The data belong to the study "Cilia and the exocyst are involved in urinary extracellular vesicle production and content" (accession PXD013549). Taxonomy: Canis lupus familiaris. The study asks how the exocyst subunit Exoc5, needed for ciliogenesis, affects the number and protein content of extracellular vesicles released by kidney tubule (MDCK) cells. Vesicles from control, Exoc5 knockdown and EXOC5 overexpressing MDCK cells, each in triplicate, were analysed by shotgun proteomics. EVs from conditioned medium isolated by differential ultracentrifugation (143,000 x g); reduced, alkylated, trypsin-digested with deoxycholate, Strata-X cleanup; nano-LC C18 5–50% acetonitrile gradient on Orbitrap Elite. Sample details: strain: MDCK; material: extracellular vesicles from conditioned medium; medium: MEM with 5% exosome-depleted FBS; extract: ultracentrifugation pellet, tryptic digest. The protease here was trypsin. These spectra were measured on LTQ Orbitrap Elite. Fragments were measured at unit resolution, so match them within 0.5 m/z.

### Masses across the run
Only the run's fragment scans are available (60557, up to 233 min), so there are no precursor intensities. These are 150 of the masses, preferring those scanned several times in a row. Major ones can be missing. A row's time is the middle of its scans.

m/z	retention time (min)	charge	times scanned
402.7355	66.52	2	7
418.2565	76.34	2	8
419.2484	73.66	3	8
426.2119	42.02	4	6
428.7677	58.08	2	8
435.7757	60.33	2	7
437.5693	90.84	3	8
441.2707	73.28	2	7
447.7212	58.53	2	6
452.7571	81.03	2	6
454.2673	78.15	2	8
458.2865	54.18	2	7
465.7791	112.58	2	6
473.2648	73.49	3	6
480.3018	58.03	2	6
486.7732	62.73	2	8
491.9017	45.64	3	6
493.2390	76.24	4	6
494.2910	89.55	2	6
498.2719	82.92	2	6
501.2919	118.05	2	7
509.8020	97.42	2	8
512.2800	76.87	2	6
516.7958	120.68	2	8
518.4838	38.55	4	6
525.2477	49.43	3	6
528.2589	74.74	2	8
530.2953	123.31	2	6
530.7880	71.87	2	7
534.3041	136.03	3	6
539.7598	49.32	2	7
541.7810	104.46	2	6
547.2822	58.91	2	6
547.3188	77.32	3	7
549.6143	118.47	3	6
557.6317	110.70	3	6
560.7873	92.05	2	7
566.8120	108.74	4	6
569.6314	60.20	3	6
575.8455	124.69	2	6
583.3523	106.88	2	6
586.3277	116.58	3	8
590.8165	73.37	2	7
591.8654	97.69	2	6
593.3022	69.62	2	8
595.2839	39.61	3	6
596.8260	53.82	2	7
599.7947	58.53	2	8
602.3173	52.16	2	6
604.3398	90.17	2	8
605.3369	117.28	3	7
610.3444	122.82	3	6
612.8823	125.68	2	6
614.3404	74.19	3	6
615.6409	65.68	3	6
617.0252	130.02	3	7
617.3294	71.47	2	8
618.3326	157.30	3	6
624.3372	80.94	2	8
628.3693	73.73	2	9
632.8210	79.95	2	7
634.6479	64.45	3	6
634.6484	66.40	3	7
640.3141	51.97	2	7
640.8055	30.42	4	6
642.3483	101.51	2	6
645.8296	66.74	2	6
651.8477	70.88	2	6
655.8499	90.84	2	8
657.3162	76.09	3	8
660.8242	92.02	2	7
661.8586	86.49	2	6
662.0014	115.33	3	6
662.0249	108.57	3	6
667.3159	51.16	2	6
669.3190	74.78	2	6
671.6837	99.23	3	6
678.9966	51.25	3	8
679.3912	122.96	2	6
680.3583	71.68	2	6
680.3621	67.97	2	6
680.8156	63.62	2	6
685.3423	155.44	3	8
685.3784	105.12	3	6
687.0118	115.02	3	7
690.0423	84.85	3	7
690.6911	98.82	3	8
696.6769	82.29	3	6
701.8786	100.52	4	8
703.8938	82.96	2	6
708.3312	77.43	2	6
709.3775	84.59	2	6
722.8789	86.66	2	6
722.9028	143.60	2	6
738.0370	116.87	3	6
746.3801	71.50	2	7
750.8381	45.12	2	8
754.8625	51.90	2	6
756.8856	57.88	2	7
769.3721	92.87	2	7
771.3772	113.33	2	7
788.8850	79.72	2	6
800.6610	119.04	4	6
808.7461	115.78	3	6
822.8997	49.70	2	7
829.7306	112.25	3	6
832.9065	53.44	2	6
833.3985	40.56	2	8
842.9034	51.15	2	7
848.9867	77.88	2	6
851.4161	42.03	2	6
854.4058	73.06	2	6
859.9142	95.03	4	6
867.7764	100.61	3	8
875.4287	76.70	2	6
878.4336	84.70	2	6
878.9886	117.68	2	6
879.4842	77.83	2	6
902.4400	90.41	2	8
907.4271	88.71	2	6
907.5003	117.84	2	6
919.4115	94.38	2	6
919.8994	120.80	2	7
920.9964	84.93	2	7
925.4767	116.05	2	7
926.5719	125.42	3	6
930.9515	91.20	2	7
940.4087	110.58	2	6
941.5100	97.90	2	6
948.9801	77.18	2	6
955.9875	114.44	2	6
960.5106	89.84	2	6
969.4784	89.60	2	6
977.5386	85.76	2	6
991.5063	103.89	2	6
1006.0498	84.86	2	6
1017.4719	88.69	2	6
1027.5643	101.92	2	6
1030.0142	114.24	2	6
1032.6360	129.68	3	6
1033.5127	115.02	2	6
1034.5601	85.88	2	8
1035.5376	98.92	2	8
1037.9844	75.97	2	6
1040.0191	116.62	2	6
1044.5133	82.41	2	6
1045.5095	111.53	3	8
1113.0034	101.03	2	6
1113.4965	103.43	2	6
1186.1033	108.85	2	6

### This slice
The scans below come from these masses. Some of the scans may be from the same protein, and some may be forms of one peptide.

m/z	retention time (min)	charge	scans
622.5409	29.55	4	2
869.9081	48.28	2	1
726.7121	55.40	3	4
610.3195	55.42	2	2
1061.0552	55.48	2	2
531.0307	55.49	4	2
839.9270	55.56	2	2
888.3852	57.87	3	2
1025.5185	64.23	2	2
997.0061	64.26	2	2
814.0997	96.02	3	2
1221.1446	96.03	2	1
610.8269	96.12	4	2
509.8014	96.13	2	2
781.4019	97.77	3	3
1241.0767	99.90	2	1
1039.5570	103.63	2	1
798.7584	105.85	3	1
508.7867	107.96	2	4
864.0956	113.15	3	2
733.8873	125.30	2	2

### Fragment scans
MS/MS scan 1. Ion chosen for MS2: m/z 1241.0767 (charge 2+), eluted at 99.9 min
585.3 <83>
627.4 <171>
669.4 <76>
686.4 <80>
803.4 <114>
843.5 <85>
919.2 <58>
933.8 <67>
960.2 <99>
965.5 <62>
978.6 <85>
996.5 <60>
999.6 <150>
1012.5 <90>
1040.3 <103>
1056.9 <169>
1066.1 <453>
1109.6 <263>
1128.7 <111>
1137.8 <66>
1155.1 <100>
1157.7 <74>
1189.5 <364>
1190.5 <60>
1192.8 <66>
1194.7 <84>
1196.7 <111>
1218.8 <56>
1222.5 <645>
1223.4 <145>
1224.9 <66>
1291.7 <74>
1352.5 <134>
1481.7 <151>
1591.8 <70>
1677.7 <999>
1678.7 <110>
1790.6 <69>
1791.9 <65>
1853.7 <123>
What each peak is: 1677.7 y16, 1066.1 y20++, 1189.5 y12, 1109.6 y21++, 627.4 y6, 1481.7 y14, 999.6 b9, 1352.5 y13, 1853.7 b17, 803.4 b7, 1128.7 b10, 1678.7 y16 isotope, 960.2 y18++, 843.5 y8, 1291.7 b11, 1790.6 y17, 1190.5 y12 isotope
Possible identities:
#1 YVSPDQLPVEYGGTMTDPDGNPK at M+1 0.90
Source protein: SEC14 like lipid binding 2 (A0A8C0P7U2)

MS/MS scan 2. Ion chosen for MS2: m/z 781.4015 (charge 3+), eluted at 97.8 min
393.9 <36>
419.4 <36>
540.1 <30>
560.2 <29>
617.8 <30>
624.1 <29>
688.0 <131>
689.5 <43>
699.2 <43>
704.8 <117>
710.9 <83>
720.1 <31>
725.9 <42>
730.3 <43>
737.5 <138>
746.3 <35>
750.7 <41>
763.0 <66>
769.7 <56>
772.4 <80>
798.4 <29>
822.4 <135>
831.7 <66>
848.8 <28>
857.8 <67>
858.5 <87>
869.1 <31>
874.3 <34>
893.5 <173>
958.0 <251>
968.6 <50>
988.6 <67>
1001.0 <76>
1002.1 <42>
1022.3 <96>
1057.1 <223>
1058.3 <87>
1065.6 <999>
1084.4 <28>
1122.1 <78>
What each peak is: 1065.6 y20++, 958.0 y18++, 893.5 y17++, 737.5 y13++, 822.4 y15++, 688.0 y12++, 1022.3 y19++, 710.9 y20+++, 1122.1 y21++, 988.6 y9, 968.6 b10, 874.3 y7, 624.1 y11++
Possible identities:
#1 VLSQEAAAVVKEEGGDNDLIER 0.99
Source protein: Adenylosuccinate lyase (ADSL, A0A8I3P3A3)

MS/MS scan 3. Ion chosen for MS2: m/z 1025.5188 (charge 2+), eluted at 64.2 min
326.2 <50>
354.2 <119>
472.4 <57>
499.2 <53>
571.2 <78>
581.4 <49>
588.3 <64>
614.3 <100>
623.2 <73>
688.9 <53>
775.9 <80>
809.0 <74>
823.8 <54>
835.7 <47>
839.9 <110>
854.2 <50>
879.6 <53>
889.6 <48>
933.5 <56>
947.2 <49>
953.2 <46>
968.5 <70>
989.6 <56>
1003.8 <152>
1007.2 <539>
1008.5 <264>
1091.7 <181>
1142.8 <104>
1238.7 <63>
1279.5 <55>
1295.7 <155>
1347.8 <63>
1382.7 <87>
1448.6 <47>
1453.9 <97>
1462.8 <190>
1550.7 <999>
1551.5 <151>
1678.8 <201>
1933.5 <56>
What each peak is: 1550.7 y15, 1678.8 y16, 1462.8 b15, 1091.7 y10, 1295.7 y12, 1551.5 y15 isotope, 354.2 b4-H2O, 839.9 y16++, 1453.9 y14, 1382.7 y13, 775.9 y15++, 571.2 y5-NH3, 968.5 y19++, 588.3 y5, 1238.7 y11, 1347.8 b14, 472.4 a5, 933.5 y8, 499.2 y4-H2O, 889.6 y17++
Possible identities:
#1 [+57.0215]-GGTVKPASGFSATEDAQTLR 0.70
Source protein: Annexin (ANXA4, A0A8C0P162), if the peptide is right

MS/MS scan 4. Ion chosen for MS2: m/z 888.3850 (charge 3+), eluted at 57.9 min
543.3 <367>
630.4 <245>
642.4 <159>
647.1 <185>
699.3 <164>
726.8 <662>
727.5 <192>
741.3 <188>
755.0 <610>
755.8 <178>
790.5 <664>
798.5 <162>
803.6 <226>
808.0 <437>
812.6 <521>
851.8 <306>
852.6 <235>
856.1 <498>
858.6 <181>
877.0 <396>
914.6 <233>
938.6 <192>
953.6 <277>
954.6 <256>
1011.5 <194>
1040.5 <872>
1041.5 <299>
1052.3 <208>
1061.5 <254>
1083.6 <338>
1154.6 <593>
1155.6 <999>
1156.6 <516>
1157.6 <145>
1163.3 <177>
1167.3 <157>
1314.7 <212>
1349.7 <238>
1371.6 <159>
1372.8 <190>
What each peak is: 1155.6 y10, 1040.5 y9, 790.5 y7, 726.8 y20+++, 755.0 b15++, 1154.6 b12, 812.6 b16++, 1156.6 y10 isotope, 856.1 b17++, 808.0 y23+++, 543.3 y5, 1083.6 b11, 1041.5 y9 isotope, 953.6 y8, 630.4 y6, 1349.7 y12, 803.6 b16-H2O++, 1314.7 b13, 1011.5 y19++, 647.1 y11++, 755.8 y13++, 699.3 b7, 642.4 b6, 1371.6 b14
Possible identities:
#1 [+42.0106]-AEAGDRGGQQAAC[+57.0215]GHDSYC[+57.0215]SPLASR 0.99
Source protein: Adenylosuccinate lyase (ADSL, A0A8I3P3A3)

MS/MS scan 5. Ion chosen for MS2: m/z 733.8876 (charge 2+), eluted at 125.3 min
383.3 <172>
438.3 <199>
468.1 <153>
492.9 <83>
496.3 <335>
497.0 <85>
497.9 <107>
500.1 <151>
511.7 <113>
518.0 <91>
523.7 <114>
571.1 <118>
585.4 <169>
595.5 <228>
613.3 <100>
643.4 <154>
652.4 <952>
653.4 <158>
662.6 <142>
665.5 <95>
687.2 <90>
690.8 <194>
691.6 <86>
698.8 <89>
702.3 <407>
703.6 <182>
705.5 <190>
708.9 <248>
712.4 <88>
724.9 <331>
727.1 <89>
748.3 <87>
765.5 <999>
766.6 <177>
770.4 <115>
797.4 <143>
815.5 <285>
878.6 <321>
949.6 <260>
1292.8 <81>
What each peak is: 765.5 y7, 652.4 y6, 702.3 b7, 496.3 y4, 724.9 p-H2O++, 878.6 y8, 815.5 b8, 949.6 y9, 595.5 y5, 705.5 y13++, 766.6 y7 isotope, 383.3 y3, 653.4 y6 isotope, 500.1 b5-H2O, 797.4 b8-H2O, 1292.8 b13
Possible identities:
#1 GTDEDAIIGVLAHR 0.99
Source protein: Annexin (ANXA4, A0A8C0P162)

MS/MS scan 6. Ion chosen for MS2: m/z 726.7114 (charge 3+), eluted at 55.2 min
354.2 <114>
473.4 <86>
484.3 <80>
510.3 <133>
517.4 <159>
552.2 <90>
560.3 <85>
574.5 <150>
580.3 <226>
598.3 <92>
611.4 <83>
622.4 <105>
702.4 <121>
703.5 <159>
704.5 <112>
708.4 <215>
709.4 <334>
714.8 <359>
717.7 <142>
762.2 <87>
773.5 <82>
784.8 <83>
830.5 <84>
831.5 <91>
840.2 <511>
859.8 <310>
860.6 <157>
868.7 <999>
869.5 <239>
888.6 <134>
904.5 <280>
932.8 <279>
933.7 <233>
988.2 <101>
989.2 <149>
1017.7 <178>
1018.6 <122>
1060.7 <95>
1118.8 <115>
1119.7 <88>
What each peak is: -
Possible identities: not identified

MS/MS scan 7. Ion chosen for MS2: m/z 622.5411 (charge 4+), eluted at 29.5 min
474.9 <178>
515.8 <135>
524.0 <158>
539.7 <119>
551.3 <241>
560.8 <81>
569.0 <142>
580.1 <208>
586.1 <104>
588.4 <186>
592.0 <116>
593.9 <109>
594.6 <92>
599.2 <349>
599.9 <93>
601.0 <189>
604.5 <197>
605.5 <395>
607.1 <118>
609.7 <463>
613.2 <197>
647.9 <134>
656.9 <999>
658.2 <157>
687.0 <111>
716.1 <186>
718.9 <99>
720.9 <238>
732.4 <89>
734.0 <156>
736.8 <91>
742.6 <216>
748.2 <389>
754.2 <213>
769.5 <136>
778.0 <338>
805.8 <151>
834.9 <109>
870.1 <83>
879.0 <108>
What each peak is: 656.9 y12++, 599.2 y11++, 778.0 y14++, 720.9 y13++, 588.4 b11++, 834.9 y15++, 732.4 b7
Possible identities:
#1 LNNSSSESNNQDSGQLDHTKPSK 0.99
Source protein: Sterile alpha motif domain-containing protein 9-like (SAMD9L, A0A8P0PP48)

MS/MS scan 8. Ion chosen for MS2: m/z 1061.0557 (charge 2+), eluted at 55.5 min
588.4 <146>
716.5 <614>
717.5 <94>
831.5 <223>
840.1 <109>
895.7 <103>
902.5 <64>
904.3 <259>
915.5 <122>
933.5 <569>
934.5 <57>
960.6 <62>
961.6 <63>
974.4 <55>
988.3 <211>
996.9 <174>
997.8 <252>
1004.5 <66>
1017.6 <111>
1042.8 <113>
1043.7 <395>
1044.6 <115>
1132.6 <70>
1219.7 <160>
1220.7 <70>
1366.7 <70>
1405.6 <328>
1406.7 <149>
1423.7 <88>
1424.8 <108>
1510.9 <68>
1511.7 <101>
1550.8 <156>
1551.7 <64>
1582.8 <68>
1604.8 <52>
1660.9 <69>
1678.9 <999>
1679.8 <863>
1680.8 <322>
What each peak is: 1678.9 y16, 1679.8 y16 isotope, 716.5 y6, 1405.6 b15, 904.3 y17++, 831.5 y7, 1219.7 y11, 840.1 y16++, 717.5 y6 isotope, 1423.7 y13, 1220.7 y11 isotope, 1366.7 y12, 1132.6 y10, 1660.9 y16-H2O, 1510.9 y14, 902.5 b10, 961.6 a11, 960.6 y8, 1604.8 b17
Possible identities:
#1 GGTVKPASGFSATEDAQTLRK 0.99
Source protein: Annexin (ANXA4, A0A8C0P162)

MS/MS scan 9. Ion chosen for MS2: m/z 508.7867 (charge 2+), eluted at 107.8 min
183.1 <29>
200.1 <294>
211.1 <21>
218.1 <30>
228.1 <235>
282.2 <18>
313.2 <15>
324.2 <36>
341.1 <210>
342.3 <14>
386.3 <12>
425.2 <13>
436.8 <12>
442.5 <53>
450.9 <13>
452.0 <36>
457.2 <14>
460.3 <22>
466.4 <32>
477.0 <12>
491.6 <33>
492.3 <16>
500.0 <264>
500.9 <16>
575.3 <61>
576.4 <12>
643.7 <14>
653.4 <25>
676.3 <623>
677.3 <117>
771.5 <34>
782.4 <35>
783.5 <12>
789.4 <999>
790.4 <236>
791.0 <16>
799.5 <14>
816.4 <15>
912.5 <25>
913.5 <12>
What each peak is: 789.4 y7, 676.3 y6, 200.1 a2, 500.0 p-H2O++, 790.4 y7 isotope, 228.1 b2, 341.1 b3, 677.3 y6 isotope, 324.2 b3-NH3, 653.4 b6-NH3, 211.1 b2-NH3
Possible identities:
#1 LNLDDVTVK 0.80
Source protein: Solute carrier family 23 member 2 (SLC23A2, A0A8C0P3M7), if the peptide is right

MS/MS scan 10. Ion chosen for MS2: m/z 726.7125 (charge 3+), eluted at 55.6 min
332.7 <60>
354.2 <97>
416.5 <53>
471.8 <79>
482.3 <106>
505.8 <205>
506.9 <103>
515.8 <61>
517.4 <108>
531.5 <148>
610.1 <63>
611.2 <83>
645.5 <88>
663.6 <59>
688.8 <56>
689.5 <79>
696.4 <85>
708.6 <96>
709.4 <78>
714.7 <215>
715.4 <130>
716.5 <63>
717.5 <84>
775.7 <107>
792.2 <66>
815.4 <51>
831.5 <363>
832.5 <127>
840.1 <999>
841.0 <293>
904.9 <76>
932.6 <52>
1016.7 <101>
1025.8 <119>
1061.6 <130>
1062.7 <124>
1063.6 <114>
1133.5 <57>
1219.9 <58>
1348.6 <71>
Compared with scan 8, this peptide measures about 57.02 Da heavier. Recurring here: that scan's y7, y11 and y16++.
What each peak is: 840.1 y16++, 831.5 y7, 531.5 y9++, 1061.6 y9, 832.5 y7 isotope, 517.4 y4, 482.3 b5-H2O, 1016.7 b20++, 354.2 b4-H2O, 645.5 y5, 610.1 b13++, 1219.9 y11, 688.8 y20+++
Possible identities:
#1 [+57.0215]-GGTVKPASGFSATEDAQTLRK 0.60
#2 GGTVK[+57.0215]PASGFSATEDAQTLRK 0.15
The doubt is over which residue is modified.
Source protein: Annexin (ANXA4, A0A8C0P162), if the peptide is right

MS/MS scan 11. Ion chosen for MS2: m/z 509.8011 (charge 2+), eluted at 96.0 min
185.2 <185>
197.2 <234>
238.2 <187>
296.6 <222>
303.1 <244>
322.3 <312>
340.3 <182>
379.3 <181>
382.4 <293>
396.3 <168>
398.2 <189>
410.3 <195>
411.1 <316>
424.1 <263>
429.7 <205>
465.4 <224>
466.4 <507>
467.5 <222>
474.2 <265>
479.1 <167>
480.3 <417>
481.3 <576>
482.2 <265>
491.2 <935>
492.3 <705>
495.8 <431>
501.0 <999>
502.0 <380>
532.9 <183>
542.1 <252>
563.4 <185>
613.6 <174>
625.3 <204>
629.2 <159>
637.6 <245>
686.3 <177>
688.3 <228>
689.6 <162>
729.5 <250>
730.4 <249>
What each peak is: -
Possible identities: unidentified

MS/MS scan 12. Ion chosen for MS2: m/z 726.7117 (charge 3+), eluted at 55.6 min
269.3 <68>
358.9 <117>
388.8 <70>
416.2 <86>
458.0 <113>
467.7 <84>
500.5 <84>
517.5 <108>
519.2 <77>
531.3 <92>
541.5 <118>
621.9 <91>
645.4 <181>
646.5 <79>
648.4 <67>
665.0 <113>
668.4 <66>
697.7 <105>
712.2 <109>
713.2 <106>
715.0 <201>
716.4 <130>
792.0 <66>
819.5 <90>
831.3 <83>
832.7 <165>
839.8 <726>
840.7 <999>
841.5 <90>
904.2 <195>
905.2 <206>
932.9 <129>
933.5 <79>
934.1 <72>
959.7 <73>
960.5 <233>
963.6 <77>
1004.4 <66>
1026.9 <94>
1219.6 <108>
Relative to scan 8, the neutral mass is about 57.02 Da heavier. The peaks in common include scan 8's y6, y8, y11, y16++ and y17++.
What each peak is: 839.8 y16++, 960.5 y8, 904.2 y17++, 645.4 y5, 716.4 y6, 358.9 y6++, 712.2 y13++, 1219.6 y11, 517.5 y4, 531.3 y9++, 416.2 y3 or y7++, 646.5 y5 isotope, 668.4 b7, 1004.4 y19++
Possible identities:
#1 [+57.0215]-GGTVKPASGFSATEDAQTLRK 0.65
Source protein: Annexin (ANXA4, A0A8C0P162), if the peptide is right

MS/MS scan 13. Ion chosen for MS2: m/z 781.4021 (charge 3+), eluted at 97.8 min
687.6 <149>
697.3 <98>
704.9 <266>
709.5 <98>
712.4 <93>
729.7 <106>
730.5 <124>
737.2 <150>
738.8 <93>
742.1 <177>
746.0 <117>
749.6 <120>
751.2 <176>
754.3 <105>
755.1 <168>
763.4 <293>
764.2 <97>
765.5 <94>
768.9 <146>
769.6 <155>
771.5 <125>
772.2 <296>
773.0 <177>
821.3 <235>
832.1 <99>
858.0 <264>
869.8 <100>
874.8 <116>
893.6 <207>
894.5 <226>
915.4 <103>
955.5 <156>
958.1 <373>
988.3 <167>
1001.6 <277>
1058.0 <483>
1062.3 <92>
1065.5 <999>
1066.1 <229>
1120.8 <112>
Same precursor as scan 2 and at about the same time. The peaks in common include scan 2's y9, y17++, y18++ and y20++.
What each peak is: 1065.5 y20++, 958.1 y18++, 858.0 y16++, 893.6 y17++, 988.3 y9
Possible identities:
#1 VLSQEAAAVVKEEGGDNDLIER 0.90
Source protein: Adenylosuccinate lyase (ADSL, A0A8I3P3A3)

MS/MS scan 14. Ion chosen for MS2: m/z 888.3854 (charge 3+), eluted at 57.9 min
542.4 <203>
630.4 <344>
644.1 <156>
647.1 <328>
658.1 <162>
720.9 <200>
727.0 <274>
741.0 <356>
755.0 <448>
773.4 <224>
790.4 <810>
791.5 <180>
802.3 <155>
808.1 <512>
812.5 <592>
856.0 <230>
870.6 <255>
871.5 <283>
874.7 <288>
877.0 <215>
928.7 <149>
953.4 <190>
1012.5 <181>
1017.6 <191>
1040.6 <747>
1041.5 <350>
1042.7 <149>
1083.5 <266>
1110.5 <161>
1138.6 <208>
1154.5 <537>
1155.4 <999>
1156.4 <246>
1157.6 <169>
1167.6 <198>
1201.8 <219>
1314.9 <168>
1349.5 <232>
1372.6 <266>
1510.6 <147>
Same precursor as scan 4 and at about the same time. The peaks in common include that scan's y7, y8, y9, y10, y11++, y12, y20+++ and y23+++.
What each peak is: 1155.4 y10, 790.4 y7, 1040.6 y9, 812.5 b16++, 1154.5 b12, 808.1 y23+++, 755.0 b15++, 1041.5 y9 isotope, 630.4 y6, 647.1 y11++, 727.0 y20+++, 1083.5 b11, 1156.4 y10 isotope, 1349.5 y12, 856.0 b17++, 773.4 y7-NH3, 1201.8 b23++, 542.4 b11++, 1017.6 b19++, 953.4 y8, 1012.5 b10, 791.5 y7 isotope, 658.1 b13++
Possible identities:
#1 [+42.0106]-AEAGDRGGQQAAC[+57.0215]GHDSYC[+57.0215]SPLASR 0.90
Source protein: Adenylosuccinate lyase (ADSL, A0A8I3P3A3)

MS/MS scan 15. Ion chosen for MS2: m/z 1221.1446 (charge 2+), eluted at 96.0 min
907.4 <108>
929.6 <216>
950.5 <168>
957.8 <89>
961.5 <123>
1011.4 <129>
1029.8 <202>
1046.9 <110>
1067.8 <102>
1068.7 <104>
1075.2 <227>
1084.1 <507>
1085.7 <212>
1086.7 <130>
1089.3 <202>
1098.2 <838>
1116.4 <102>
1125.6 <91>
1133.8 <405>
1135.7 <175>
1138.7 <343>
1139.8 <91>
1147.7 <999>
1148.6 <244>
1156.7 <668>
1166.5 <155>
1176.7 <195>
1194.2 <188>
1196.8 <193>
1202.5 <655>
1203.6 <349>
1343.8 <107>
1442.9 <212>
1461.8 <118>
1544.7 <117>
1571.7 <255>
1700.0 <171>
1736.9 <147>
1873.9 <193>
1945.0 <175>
What each peak is: 1147.7 b20++, 1098.2 b19++, 1084.1 y19++, 1571.7 y13, 1075.2 y19-H2O++, 929.6 y8, 1442.9 y12, 1085.7 y9, 1029.8 b18++, 1873.9 b16, 1945.0 b17, 1700.0 y14, 950.5 y16++, 1736.9 b15, 1086.7 y9 isotope, 907.4 y15++, 1343.8 y11, 1068.7 y9-NH3, 1067.8 y9-H2O
Possible identities:
#1 WSGPLSLQEVEERPQHALHVK at M+1 0.99
Source protein: Phosphatidylethanolamine-binding protein 1 (PEBP1, Q3YIX4)

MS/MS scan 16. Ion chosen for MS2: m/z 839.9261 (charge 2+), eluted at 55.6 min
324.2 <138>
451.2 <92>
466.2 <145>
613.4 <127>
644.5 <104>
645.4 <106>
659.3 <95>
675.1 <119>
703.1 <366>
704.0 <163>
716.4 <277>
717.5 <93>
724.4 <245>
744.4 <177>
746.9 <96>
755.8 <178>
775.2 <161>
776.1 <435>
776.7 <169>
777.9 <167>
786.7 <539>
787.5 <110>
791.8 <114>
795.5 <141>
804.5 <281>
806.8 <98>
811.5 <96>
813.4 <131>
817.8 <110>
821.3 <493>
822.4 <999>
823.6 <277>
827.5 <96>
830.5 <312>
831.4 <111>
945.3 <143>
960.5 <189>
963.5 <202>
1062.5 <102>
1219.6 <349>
Against scan 8, this peptide measures about 442.26 Da lighter. Shared peaks include that scan's y6, y8 and y11. Shifted by that mass: scan 8's b15 to 963.5 (b10 here).
What each peak is: 1219.6 y11, 830.5 p-H2O++, 716.4 y6, 963.5 b10, 960.5 y8, 755.8 y14++, 945.3 b10-H2O, 813.4 y7-H2O, 645.4 y5, 717.5 y6 isotope
Possible identities:
#1 PASGFSATEDAQTLRK 0.90
Source protein: Annexin (ANXA4, A0A8C0P162)

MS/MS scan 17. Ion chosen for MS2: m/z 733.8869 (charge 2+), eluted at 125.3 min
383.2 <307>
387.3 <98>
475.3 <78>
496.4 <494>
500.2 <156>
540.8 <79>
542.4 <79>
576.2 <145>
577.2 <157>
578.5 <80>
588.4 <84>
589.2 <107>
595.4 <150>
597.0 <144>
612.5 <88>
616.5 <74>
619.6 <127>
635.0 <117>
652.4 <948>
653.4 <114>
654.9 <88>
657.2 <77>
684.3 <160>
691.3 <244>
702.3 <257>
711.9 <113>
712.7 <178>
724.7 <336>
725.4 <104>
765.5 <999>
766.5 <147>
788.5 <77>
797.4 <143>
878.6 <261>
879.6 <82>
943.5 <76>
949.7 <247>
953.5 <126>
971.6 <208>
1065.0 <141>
The same precursor as scan 5 and at about the same time. Recurring here: that scan's b7, y3, y4, y5, y6, y7, y8 and y9.
What each peak is: 765.5 y7, 652.4 y6, 496.4 y4, 724.7 p-H2O++, 383.2 y3, 878.6 y8, 702.3 b7, 949.7 y9, 971.6 b10, 684.3 b7-H2O, 500.2 b5-H2O, 595.4 y5, 766.5 y7 isotope, 797.4 b8-H2O, 953.5 b10-H2O, 653.4 y6 isotope, 589.2 b6, 654.9 y12++, 879.6 y8 isotope, 475.3 y9++, 943.5 a10
Possible identities:
#1 GTDEDAIIGVLAHR 0.99
Source protein: Annexin (ANXA4, A0A8C0P162)

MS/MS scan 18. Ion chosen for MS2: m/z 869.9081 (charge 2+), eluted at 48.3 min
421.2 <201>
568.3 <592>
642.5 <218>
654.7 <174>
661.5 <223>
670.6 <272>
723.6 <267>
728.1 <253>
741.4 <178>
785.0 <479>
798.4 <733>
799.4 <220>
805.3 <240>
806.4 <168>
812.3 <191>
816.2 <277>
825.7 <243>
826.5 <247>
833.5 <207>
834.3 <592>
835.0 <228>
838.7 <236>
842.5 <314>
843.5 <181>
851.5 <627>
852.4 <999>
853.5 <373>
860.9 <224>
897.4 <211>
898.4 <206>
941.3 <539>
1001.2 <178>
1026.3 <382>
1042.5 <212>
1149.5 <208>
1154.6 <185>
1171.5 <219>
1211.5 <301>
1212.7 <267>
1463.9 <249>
What each peak is: 798.4 y6, 834.3 y14++, 568.3 y4, 941.3 b9, 785.0 y13++, 1026.3 y8, 842.5 b8, 1211.5 y10, 670.6 y11++, 1212.7 y10 isotope, 728.1 y12++, 860.9 p-H2O++, 661.5 y11-H2O++, 799.4 y6 isotope, 1171.5 b11, 1042.5 b10, 897.4 y7, 421.2 y3, 1154.6 y9, 843.5 b8 isotope
Possible identities:
#1 AVNDQGKEVTEFC[+57.0215]NK 0.99
Source protein: Prostaglandin E synthase 2 (PTGES2, A0A8P0NL47)

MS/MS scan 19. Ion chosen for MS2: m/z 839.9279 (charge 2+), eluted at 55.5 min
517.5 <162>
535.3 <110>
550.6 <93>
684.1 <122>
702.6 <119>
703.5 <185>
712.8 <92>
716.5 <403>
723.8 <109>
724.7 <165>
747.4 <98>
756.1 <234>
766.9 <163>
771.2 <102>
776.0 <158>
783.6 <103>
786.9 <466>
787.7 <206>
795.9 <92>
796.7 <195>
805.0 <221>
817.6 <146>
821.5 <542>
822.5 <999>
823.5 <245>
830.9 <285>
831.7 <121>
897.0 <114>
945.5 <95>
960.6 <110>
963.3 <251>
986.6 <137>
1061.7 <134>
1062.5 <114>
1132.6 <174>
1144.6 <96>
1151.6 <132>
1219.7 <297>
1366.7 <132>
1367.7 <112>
Same precursor as scan 16 and at about the same time. The peaks in common include scan 16's b10, y6, y8, y11 and y14++.
What each peak is: 716.5 y6, 1219.7 y11, 830.9 p-H2O++, 963.3 b10, 756.1 y14++, 1132.6 y10, 517.5 y4, 1061.7 y9, 1366.7 y12, 684.1 y12++, 1062.5 y9 isotope, 1367.7 y12 isotope, 960.6 y8, 1144.6 b12-H2O, 945.5 b10-H2O
Possible identities:
#1 PASGFSATEDAQTLRK 0.99
Source protein: Annexin (ANXA4, A0A8C0P162)

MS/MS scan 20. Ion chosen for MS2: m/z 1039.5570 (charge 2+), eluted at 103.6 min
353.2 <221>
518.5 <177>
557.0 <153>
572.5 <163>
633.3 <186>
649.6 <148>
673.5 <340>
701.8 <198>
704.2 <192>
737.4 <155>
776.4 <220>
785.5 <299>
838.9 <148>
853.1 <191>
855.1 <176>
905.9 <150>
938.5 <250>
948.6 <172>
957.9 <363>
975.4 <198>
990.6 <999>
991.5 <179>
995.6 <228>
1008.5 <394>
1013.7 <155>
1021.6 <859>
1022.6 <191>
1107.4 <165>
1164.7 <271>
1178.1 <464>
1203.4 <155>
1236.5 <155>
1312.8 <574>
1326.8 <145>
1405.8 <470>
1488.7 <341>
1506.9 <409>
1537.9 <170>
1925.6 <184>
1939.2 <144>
What each peak is: 990.6 b9-H2O, 1312.8 y12, 1405.8 b13, 1506.9 b14, 1008.5 b9, 957.9 y18++, 1488.7 b14-H2O, 673.5 y6, 995.6 y9-H2O, 853.1 b16++, 633.3 b6-H2O, 991.5 b9-H2O isotope, 572.5 y5, 1013.7 y9
Possible identities:
#1 YTGTEVDELGKVLTPTQVK 0.90
Source protein: Phosphatidylethanolamine-binding protein 1 (PEBP1, Q3YIX4)

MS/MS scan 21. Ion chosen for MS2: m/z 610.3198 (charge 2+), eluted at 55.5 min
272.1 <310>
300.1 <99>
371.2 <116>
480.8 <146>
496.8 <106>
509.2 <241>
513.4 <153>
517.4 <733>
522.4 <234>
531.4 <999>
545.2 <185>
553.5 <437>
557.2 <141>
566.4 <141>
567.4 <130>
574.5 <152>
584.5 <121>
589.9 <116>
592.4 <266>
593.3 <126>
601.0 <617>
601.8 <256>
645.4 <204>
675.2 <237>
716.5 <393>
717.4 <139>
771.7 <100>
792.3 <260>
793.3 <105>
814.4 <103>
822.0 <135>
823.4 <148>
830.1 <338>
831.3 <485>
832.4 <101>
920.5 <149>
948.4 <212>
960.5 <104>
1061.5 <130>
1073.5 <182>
Against scan 16, the neutral mass is about 459.21 Da lighter. Shared peaks include that scan's y5, y6 and y8.
What each peak is: 531.4 y9++, 517.4 y4, 601.0 p-H2O++, 831.3 y7, 716.5 y6, 645.4 y5, 1073.5 b10, 480.8 y8++, 557.2 b6-H2O, 717.4 y6 isotope, 1061.5 y9, 371.2 b4-H2O, 960.5 y8, 832.4 y7 isotope
Possible identities:
#1 SATEDAQTLRK 0.99
Source protein: Annexin (ANXA4, A0A8C0P162)

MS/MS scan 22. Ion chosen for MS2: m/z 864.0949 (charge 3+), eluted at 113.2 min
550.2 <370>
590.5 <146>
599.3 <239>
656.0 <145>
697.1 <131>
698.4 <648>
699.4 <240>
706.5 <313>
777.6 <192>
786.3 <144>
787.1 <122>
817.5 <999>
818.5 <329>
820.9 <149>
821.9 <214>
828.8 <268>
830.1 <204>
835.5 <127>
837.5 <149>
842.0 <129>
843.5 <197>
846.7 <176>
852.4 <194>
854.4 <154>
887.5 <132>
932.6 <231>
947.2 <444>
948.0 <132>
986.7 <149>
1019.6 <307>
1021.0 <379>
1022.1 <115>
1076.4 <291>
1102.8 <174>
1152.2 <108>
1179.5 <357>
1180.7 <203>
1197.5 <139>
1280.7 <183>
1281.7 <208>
What each peak is: 817.5 y7, 698.4 b6, 947.2 y17++, 1021.0 b19++, 550.2 y4, 1179.5 y10, 818.5 y7 isotope, 706.5 b13++, 1019.6 y9, 699.4 b6 isotope, 599.3 b5 or b11++, 932.6 y8, 830.1 b15++, 1180.7 y10 isotope, 1280.7 y11, 1102.8 b20++, 820.9 b15-H2O++, 590.5 y10++ or b11-H2O++, 656.0 b12++, 786.3 b14++, 1197.5 b11, 887.5 b16++, 1152.2 b21++
Possible identities:
#1 YNAHLVPEDGTLTC[+57.0215]SDPGIYVLR 0.99
Source protein: SEC14 like lipid binding 2 (A0A8C0P7U2)

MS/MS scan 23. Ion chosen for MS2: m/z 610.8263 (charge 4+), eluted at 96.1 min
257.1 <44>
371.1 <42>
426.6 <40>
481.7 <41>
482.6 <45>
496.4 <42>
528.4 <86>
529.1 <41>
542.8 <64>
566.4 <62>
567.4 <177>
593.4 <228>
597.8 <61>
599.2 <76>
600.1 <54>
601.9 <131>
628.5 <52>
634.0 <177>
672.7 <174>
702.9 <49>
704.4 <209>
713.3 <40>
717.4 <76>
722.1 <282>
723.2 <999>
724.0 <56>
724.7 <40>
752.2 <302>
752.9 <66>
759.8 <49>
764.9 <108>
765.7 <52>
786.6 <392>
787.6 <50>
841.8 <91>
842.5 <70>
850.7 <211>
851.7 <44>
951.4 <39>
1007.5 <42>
What each peak is: 723.2 y19+++, 786.6 y13++, 752.2 y20+++, 722.1 y12++, 850.7 y14++, 704.4 y6, 634.0 y16+++, 567.4 y5, 672.7 y11++, 628.5 b6, 496.4 y4
Possible identities:
#1 WSGPLSLQEVEERPQHALHVK 0.99
Source protein: Phosphatidylethanolamine-binding protein 1 (PEBP1, Q3YIX4)

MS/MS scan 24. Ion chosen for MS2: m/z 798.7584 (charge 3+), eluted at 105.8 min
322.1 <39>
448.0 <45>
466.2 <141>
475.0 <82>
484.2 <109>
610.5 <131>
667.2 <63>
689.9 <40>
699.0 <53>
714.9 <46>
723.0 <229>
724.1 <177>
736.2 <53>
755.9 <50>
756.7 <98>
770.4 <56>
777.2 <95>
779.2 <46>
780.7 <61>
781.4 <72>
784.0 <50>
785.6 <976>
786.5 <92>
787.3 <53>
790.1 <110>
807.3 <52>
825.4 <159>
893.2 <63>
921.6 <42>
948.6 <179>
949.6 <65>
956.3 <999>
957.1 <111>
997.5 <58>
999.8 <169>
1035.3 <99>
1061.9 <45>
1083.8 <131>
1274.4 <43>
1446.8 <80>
What each peak is: 956.3 y17++, 785.6 y14++, 723.0 y20+++, 948.6 y8, 999.8 y18++, 825.4 b10, 466.2 b7-H2O, 610.5 y5, 1083.8 y20++, 484.2 b7, 1035.3 y19++, 475.0 y8++, 1446.8 b16, 949.6 y8 isotope, 893.2 b19++, 667.2 b15++, 807.3 b10-H2O, 714.9 b16-H2O++
Possible identities:
#1 GGGGPASPEDPRSPALPQLPQLPR 0.90
Source protein: Proline rich transmembrane protein 1B (PRRT1B, A0A8I3P309)

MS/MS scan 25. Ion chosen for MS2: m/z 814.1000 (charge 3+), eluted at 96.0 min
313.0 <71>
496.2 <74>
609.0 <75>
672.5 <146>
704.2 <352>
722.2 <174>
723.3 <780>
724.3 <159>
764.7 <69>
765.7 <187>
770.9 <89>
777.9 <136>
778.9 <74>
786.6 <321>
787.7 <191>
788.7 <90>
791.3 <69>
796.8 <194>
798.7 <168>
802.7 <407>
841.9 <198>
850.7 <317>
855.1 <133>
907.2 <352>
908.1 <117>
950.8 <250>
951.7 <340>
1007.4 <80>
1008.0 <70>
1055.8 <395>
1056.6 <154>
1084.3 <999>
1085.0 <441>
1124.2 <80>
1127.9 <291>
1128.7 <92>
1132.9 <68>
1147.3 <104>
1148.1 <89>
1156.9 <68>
The same neutral mass as scan 23, in a different charge state and at about the same time. Shared peaks include scan 23's y4, y11++, y12++, y13++ and y14++.
What each peak is: 1084.3 y19++, 723.3 y19+++ or b7-H2O, 1055.8 y18++, 704.2 y6 or y18+++, 907.2 y15++, 786.6 y13++, 850.7 y14++, 1127.9 y20++, 950.8 y16++, 841.9 y14-NH3++ or y14-H2O++, 765.7 b20+++, 722.2 y12++, 672.5 y11++, 777.9 y13-NH3++ or y13-H2O++, 1007.4 y17++, 496.2 y4, 313.0 b3-H2O
Possible identities:
#1 WSGPLSLQEVEERPQHALHVK 0.99
Source protein: Phosphatidylethanolamine-binding protein 1 (PEBP1, Q3YIX4)

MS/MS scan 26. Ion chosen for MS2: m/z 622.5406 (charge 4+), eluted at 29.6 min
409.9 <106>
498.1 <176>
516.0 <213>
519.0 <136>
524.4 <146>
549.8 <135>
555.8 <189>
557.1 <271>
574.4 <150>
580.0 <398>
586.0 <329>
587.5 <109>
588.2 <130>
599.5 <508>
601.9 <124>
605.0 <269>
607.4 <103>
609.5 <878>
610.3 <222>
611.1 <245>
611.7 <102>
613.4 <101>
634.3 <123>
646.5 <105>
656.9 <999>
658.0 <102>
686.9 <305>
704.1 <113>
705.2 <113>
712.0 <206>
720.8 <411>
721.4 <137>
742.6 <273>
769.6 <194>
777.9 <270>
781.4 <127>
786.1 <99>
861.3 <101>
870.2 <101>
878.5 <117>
The same precursor as scan 7 and at about the same time. The peaks in common include scan 7's b11++, y11++, y12++, y13++ and y14++.
What each peak is: 656.9 y12++, 599.5 y11++, 720.8 y13++, 586.0 y16+++, 686.9 y19+++, 777.9 y14++, 588.2 b11++, 878.5 y16++
Possible identities:
#1 LNNSSSESNNQDSGQLDHTKPSK 0.90
Source protein: Sterile alpha motif domain-containing protein 9-like (SAMD9L, A0A8P0PP48)

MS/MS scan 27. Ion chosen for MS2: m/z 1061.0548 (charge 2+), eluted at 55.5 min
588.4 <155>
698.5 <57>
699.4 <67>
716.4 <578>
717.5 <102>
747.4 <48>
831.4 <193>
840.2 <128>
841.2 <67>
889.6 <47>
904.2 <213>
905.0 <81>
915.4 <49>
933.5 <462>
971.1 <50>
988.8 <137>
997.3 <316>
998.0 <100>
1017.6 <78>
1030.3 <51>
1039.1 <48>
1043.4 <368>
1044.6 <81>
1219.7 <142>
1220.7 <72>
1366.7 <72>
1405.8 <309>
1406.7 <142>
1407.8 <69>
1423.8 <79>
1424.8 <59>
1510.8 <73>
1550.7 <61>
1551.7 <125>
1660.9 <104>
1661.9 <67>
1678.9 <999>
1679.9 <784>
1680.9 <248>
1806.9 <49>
Same precursor as scan 8 and at about the same time. Recurring here: scan 8's y7, y11, y12, y13, y14, y16, y16++ and y17++.
What each peak is: 1678.9 y16, 1679.9 y16 isotope, 716.4 y6, 1405.8 b15, 904.2 y17++, 831.4 y7, 1406.7 b15 isotope, 1219.7 y11, 840.2 y16++, 1660.9 y16-H2O, 717.5 y6 isotope, 1423.8 y13, 1510.8 y14, 1366.7 y12, 1220.7 y11 isotope, 699.4 y6-NH3, 1424.8 y13 isotope, 1806.9 y17
Possible identities:
#1 GGTVKPASGFSATEDAQTLRK 0.90
Source protein: Annexin (ANXA4, A0A8C0P162)

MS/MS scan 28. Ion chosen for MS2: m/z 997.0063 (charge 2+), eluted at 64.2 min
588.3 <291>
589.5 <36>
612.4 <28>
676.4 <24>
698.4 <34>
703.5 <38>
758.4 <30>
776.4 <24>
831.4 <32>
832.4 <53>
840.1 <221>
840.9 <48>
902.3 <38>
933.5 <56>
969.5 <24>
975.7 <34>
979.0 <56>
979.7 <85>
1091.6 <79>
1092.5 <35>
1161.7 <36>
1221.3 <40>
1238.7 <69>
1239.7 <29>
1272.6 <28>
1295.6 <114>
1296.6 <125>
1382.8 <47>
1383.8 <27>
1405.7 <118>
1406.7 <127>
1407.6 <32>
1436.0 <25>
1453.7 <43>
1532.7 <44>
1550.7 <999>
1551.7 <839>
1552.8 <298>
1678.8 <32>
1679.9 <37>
Relative to scan 27, the neutral mass is about 128.10 Da lighter. The peaks in common include scan 27's b15. Shifted by that mass: that scan's y6 to 588.3 (y5 here), y11 to 1091.6 (y10 here), y12 to 1238.7 (y11 here), y13 to 1295.6 (y12 here), y14 to 1382.8 (y13 here).
What each peak is: 1550.7 y15, 1551.7 y15 isotope, 588.3 y5, 840.1 y16++, 1406.7 b15 isotope, 1405.7 b15, 1295.6 y12, 1091.6 y10, 1238.7 y11, 933.5 y8, 832.4 y7, 1382.8 y13, 1532.7 y15-H2O, 1453.7 y14, 1679.9 y16 isotope, 1161.7 b13, 589.5 y5 isotope, 1092.5 y10 isotope, 698.4 b8, 1678.8 y16, 1239.7 y11 isotope, 1272.6 b14-H2O, 1383.8 y13 isotope
Possible identities:
#1 GGTVKPASGFSATEDAQTLR 0.99
Source protein: Annexin (ANXA4, A0A8C0P162)

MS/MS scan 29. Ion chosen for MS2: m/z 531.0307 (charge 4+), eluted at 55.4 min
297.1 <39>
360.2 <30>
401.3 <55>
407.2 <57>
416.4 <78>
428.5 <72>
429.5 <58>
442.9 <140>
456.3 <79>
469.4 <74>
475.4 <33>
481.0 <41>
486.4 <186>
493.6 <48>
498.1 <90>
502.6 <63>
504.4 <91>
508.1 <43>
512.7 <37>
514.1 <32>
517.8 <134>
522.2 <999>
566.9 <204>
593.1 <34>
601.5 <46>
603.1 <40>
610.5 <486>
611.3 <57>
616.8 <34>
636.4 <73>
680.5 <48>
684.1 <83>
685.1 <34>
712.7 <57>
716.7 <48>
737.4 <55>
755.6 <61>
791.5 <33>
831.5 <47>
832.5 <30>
Relative to scan 19, the neutral mass is about 442.25 Da heavier. Recurring here: that scan's y4, y6 and y12++.
What each peak is: 522.2 b12-H2O++ or y15-H2O+++, 610.5 y11++, 566.9 y10++, 486.4 b11-H2O++, 442.9 b10-H2O++, 517.8 y4, 504.4 y14+++, 684.1 y12++, 755.6 b9, 712.7 y13++, 716.7 y6, 791.5 y15++
Possible identities:
#1 GGTVKPASGFSATEDAQTLRK 0.99
Source protein: Annexin (ANXA4, A0A8C0P162)

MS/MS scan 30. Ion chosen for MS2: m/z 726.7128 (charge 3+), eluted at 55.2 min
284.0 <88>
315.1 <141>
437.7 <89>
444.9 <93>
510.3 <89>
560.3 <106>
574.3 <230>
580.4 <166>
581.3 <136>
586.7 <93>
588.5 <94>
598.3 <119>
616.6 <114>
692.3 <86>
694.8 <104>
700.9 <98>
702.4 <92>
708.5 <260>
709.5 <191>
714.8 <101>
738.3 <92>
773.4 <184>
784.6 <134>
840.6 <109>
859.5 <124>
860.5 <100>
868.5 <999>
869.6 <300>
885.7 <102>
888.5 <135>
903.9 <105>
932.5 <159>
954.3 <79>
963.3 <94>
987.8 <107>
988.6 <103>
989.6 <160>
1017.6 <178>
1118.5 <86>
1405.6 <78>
What each peak is: -
Possible identities: not identified

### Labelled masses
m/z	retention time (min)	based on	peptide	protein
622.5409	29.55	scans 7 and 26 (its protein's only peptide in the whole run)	LNNSSSESNNQDSGQLDHTKPSK	SAMD9L (rests on one peptide)
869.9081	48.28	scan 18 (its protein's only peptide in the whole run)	AVNDQGKEVTEFC[+57.0215]NK	PTGES2 (rests on one peptide)
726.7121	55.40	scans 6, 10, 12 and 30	[+57.0215]-GGTVKPASGFSATEDAQTLRK (uncertain)	ANXA4, if the peptide is right
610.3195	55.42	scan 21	SATEDAQTLRK	ANXA4
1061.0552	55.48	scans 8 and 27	GGTVKPASGFSATEDAQTLRK	ANXA4
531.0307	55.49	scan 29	GGTVKPASGFSATEDAQTLRK	ANXA4
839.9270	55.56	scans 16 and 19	PASGFSATEDAQTLRK	ANXA4
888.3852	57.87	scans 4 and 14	[+42.0106]-AEAGDRGGQQAAC[+57.0215]GHDSYC[+57.0215]SPLASR	ADSL
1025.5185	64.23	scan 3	[+57.0215]-GGTVKPASGFSATEDAQTLR (uncertain)	ANXA4, if the peptide is right
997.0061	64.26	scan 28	GGTVKPASGFSATEDAQTLR	ANXA4
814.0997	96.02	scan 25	WSGPLSLQEVEERPQHALHVK	PEBP1
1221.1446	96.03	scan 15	WSGPLSLQEVEERPQHALHVK at M+1	PEBP1
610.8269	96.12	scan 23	WSGPLSLQEVEERPQHALHVK	PEBP1
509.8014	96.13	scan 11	unlabelled	-
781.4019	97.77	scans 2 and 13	VLSQEAAAVVKEEGGDNDLIER	ADSL
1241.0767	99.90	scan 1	YVSPDQLPVEYGGTMTDPDGNPK at M+1	SEC14 like lipid binding 2 (A0A8C0P7U2)
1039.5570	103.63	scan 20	YTGTEVDELGKVLTPTQVK	PEBP1
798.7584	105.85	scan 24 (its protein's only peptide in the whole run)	GGGGPASPEDPRSPALPQLPQLPR	PRRT1B (rests on one peptide)
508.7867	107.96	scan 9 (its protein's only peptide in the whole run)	LNLDDVTVK (uncertain)	SLC23A2, if the peptide is right (rests on one peptide)
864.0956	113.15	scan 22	YNAHLVPEDGTLTC[+57.0215]SDPGIYVLR	SEC14 like lipid binding 2 (A0A8C0P7U2)
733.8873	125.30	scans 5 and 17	GTDEDAIIGVLAHR	ANXA4

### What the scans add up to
- Scans 1 and 22: 2 peptides of SEC14 like lipid binding 2 (A0A8C0P7U2). These scans cover residues 318-340 and 429-451 of its 490 residues.
- Scans 2, 4, 13 and 14: 2 peptides of Adenylosuccinate lyase (ADSL, A0A8I3P3A3). These scans cover residues 2-26 and 411-432 of its 490 residues.
- Scans 5, 8, 16, 17, 19, 21, 27, 28 and 29: 5 peptides of Annexin (ANXA4, A0A8C0P162). These scans cover residues 5-25 and 31-44 of its 363 residues. Scans 3, 10 and 12 may belong here too.
- Scans 15, 20, 23 and 25: 2 peptides of Phosphatidylethanolamine-binding protein 1 (PEBP1, Q3YIX4). These scans cover residues 8-47 of its 187 residues.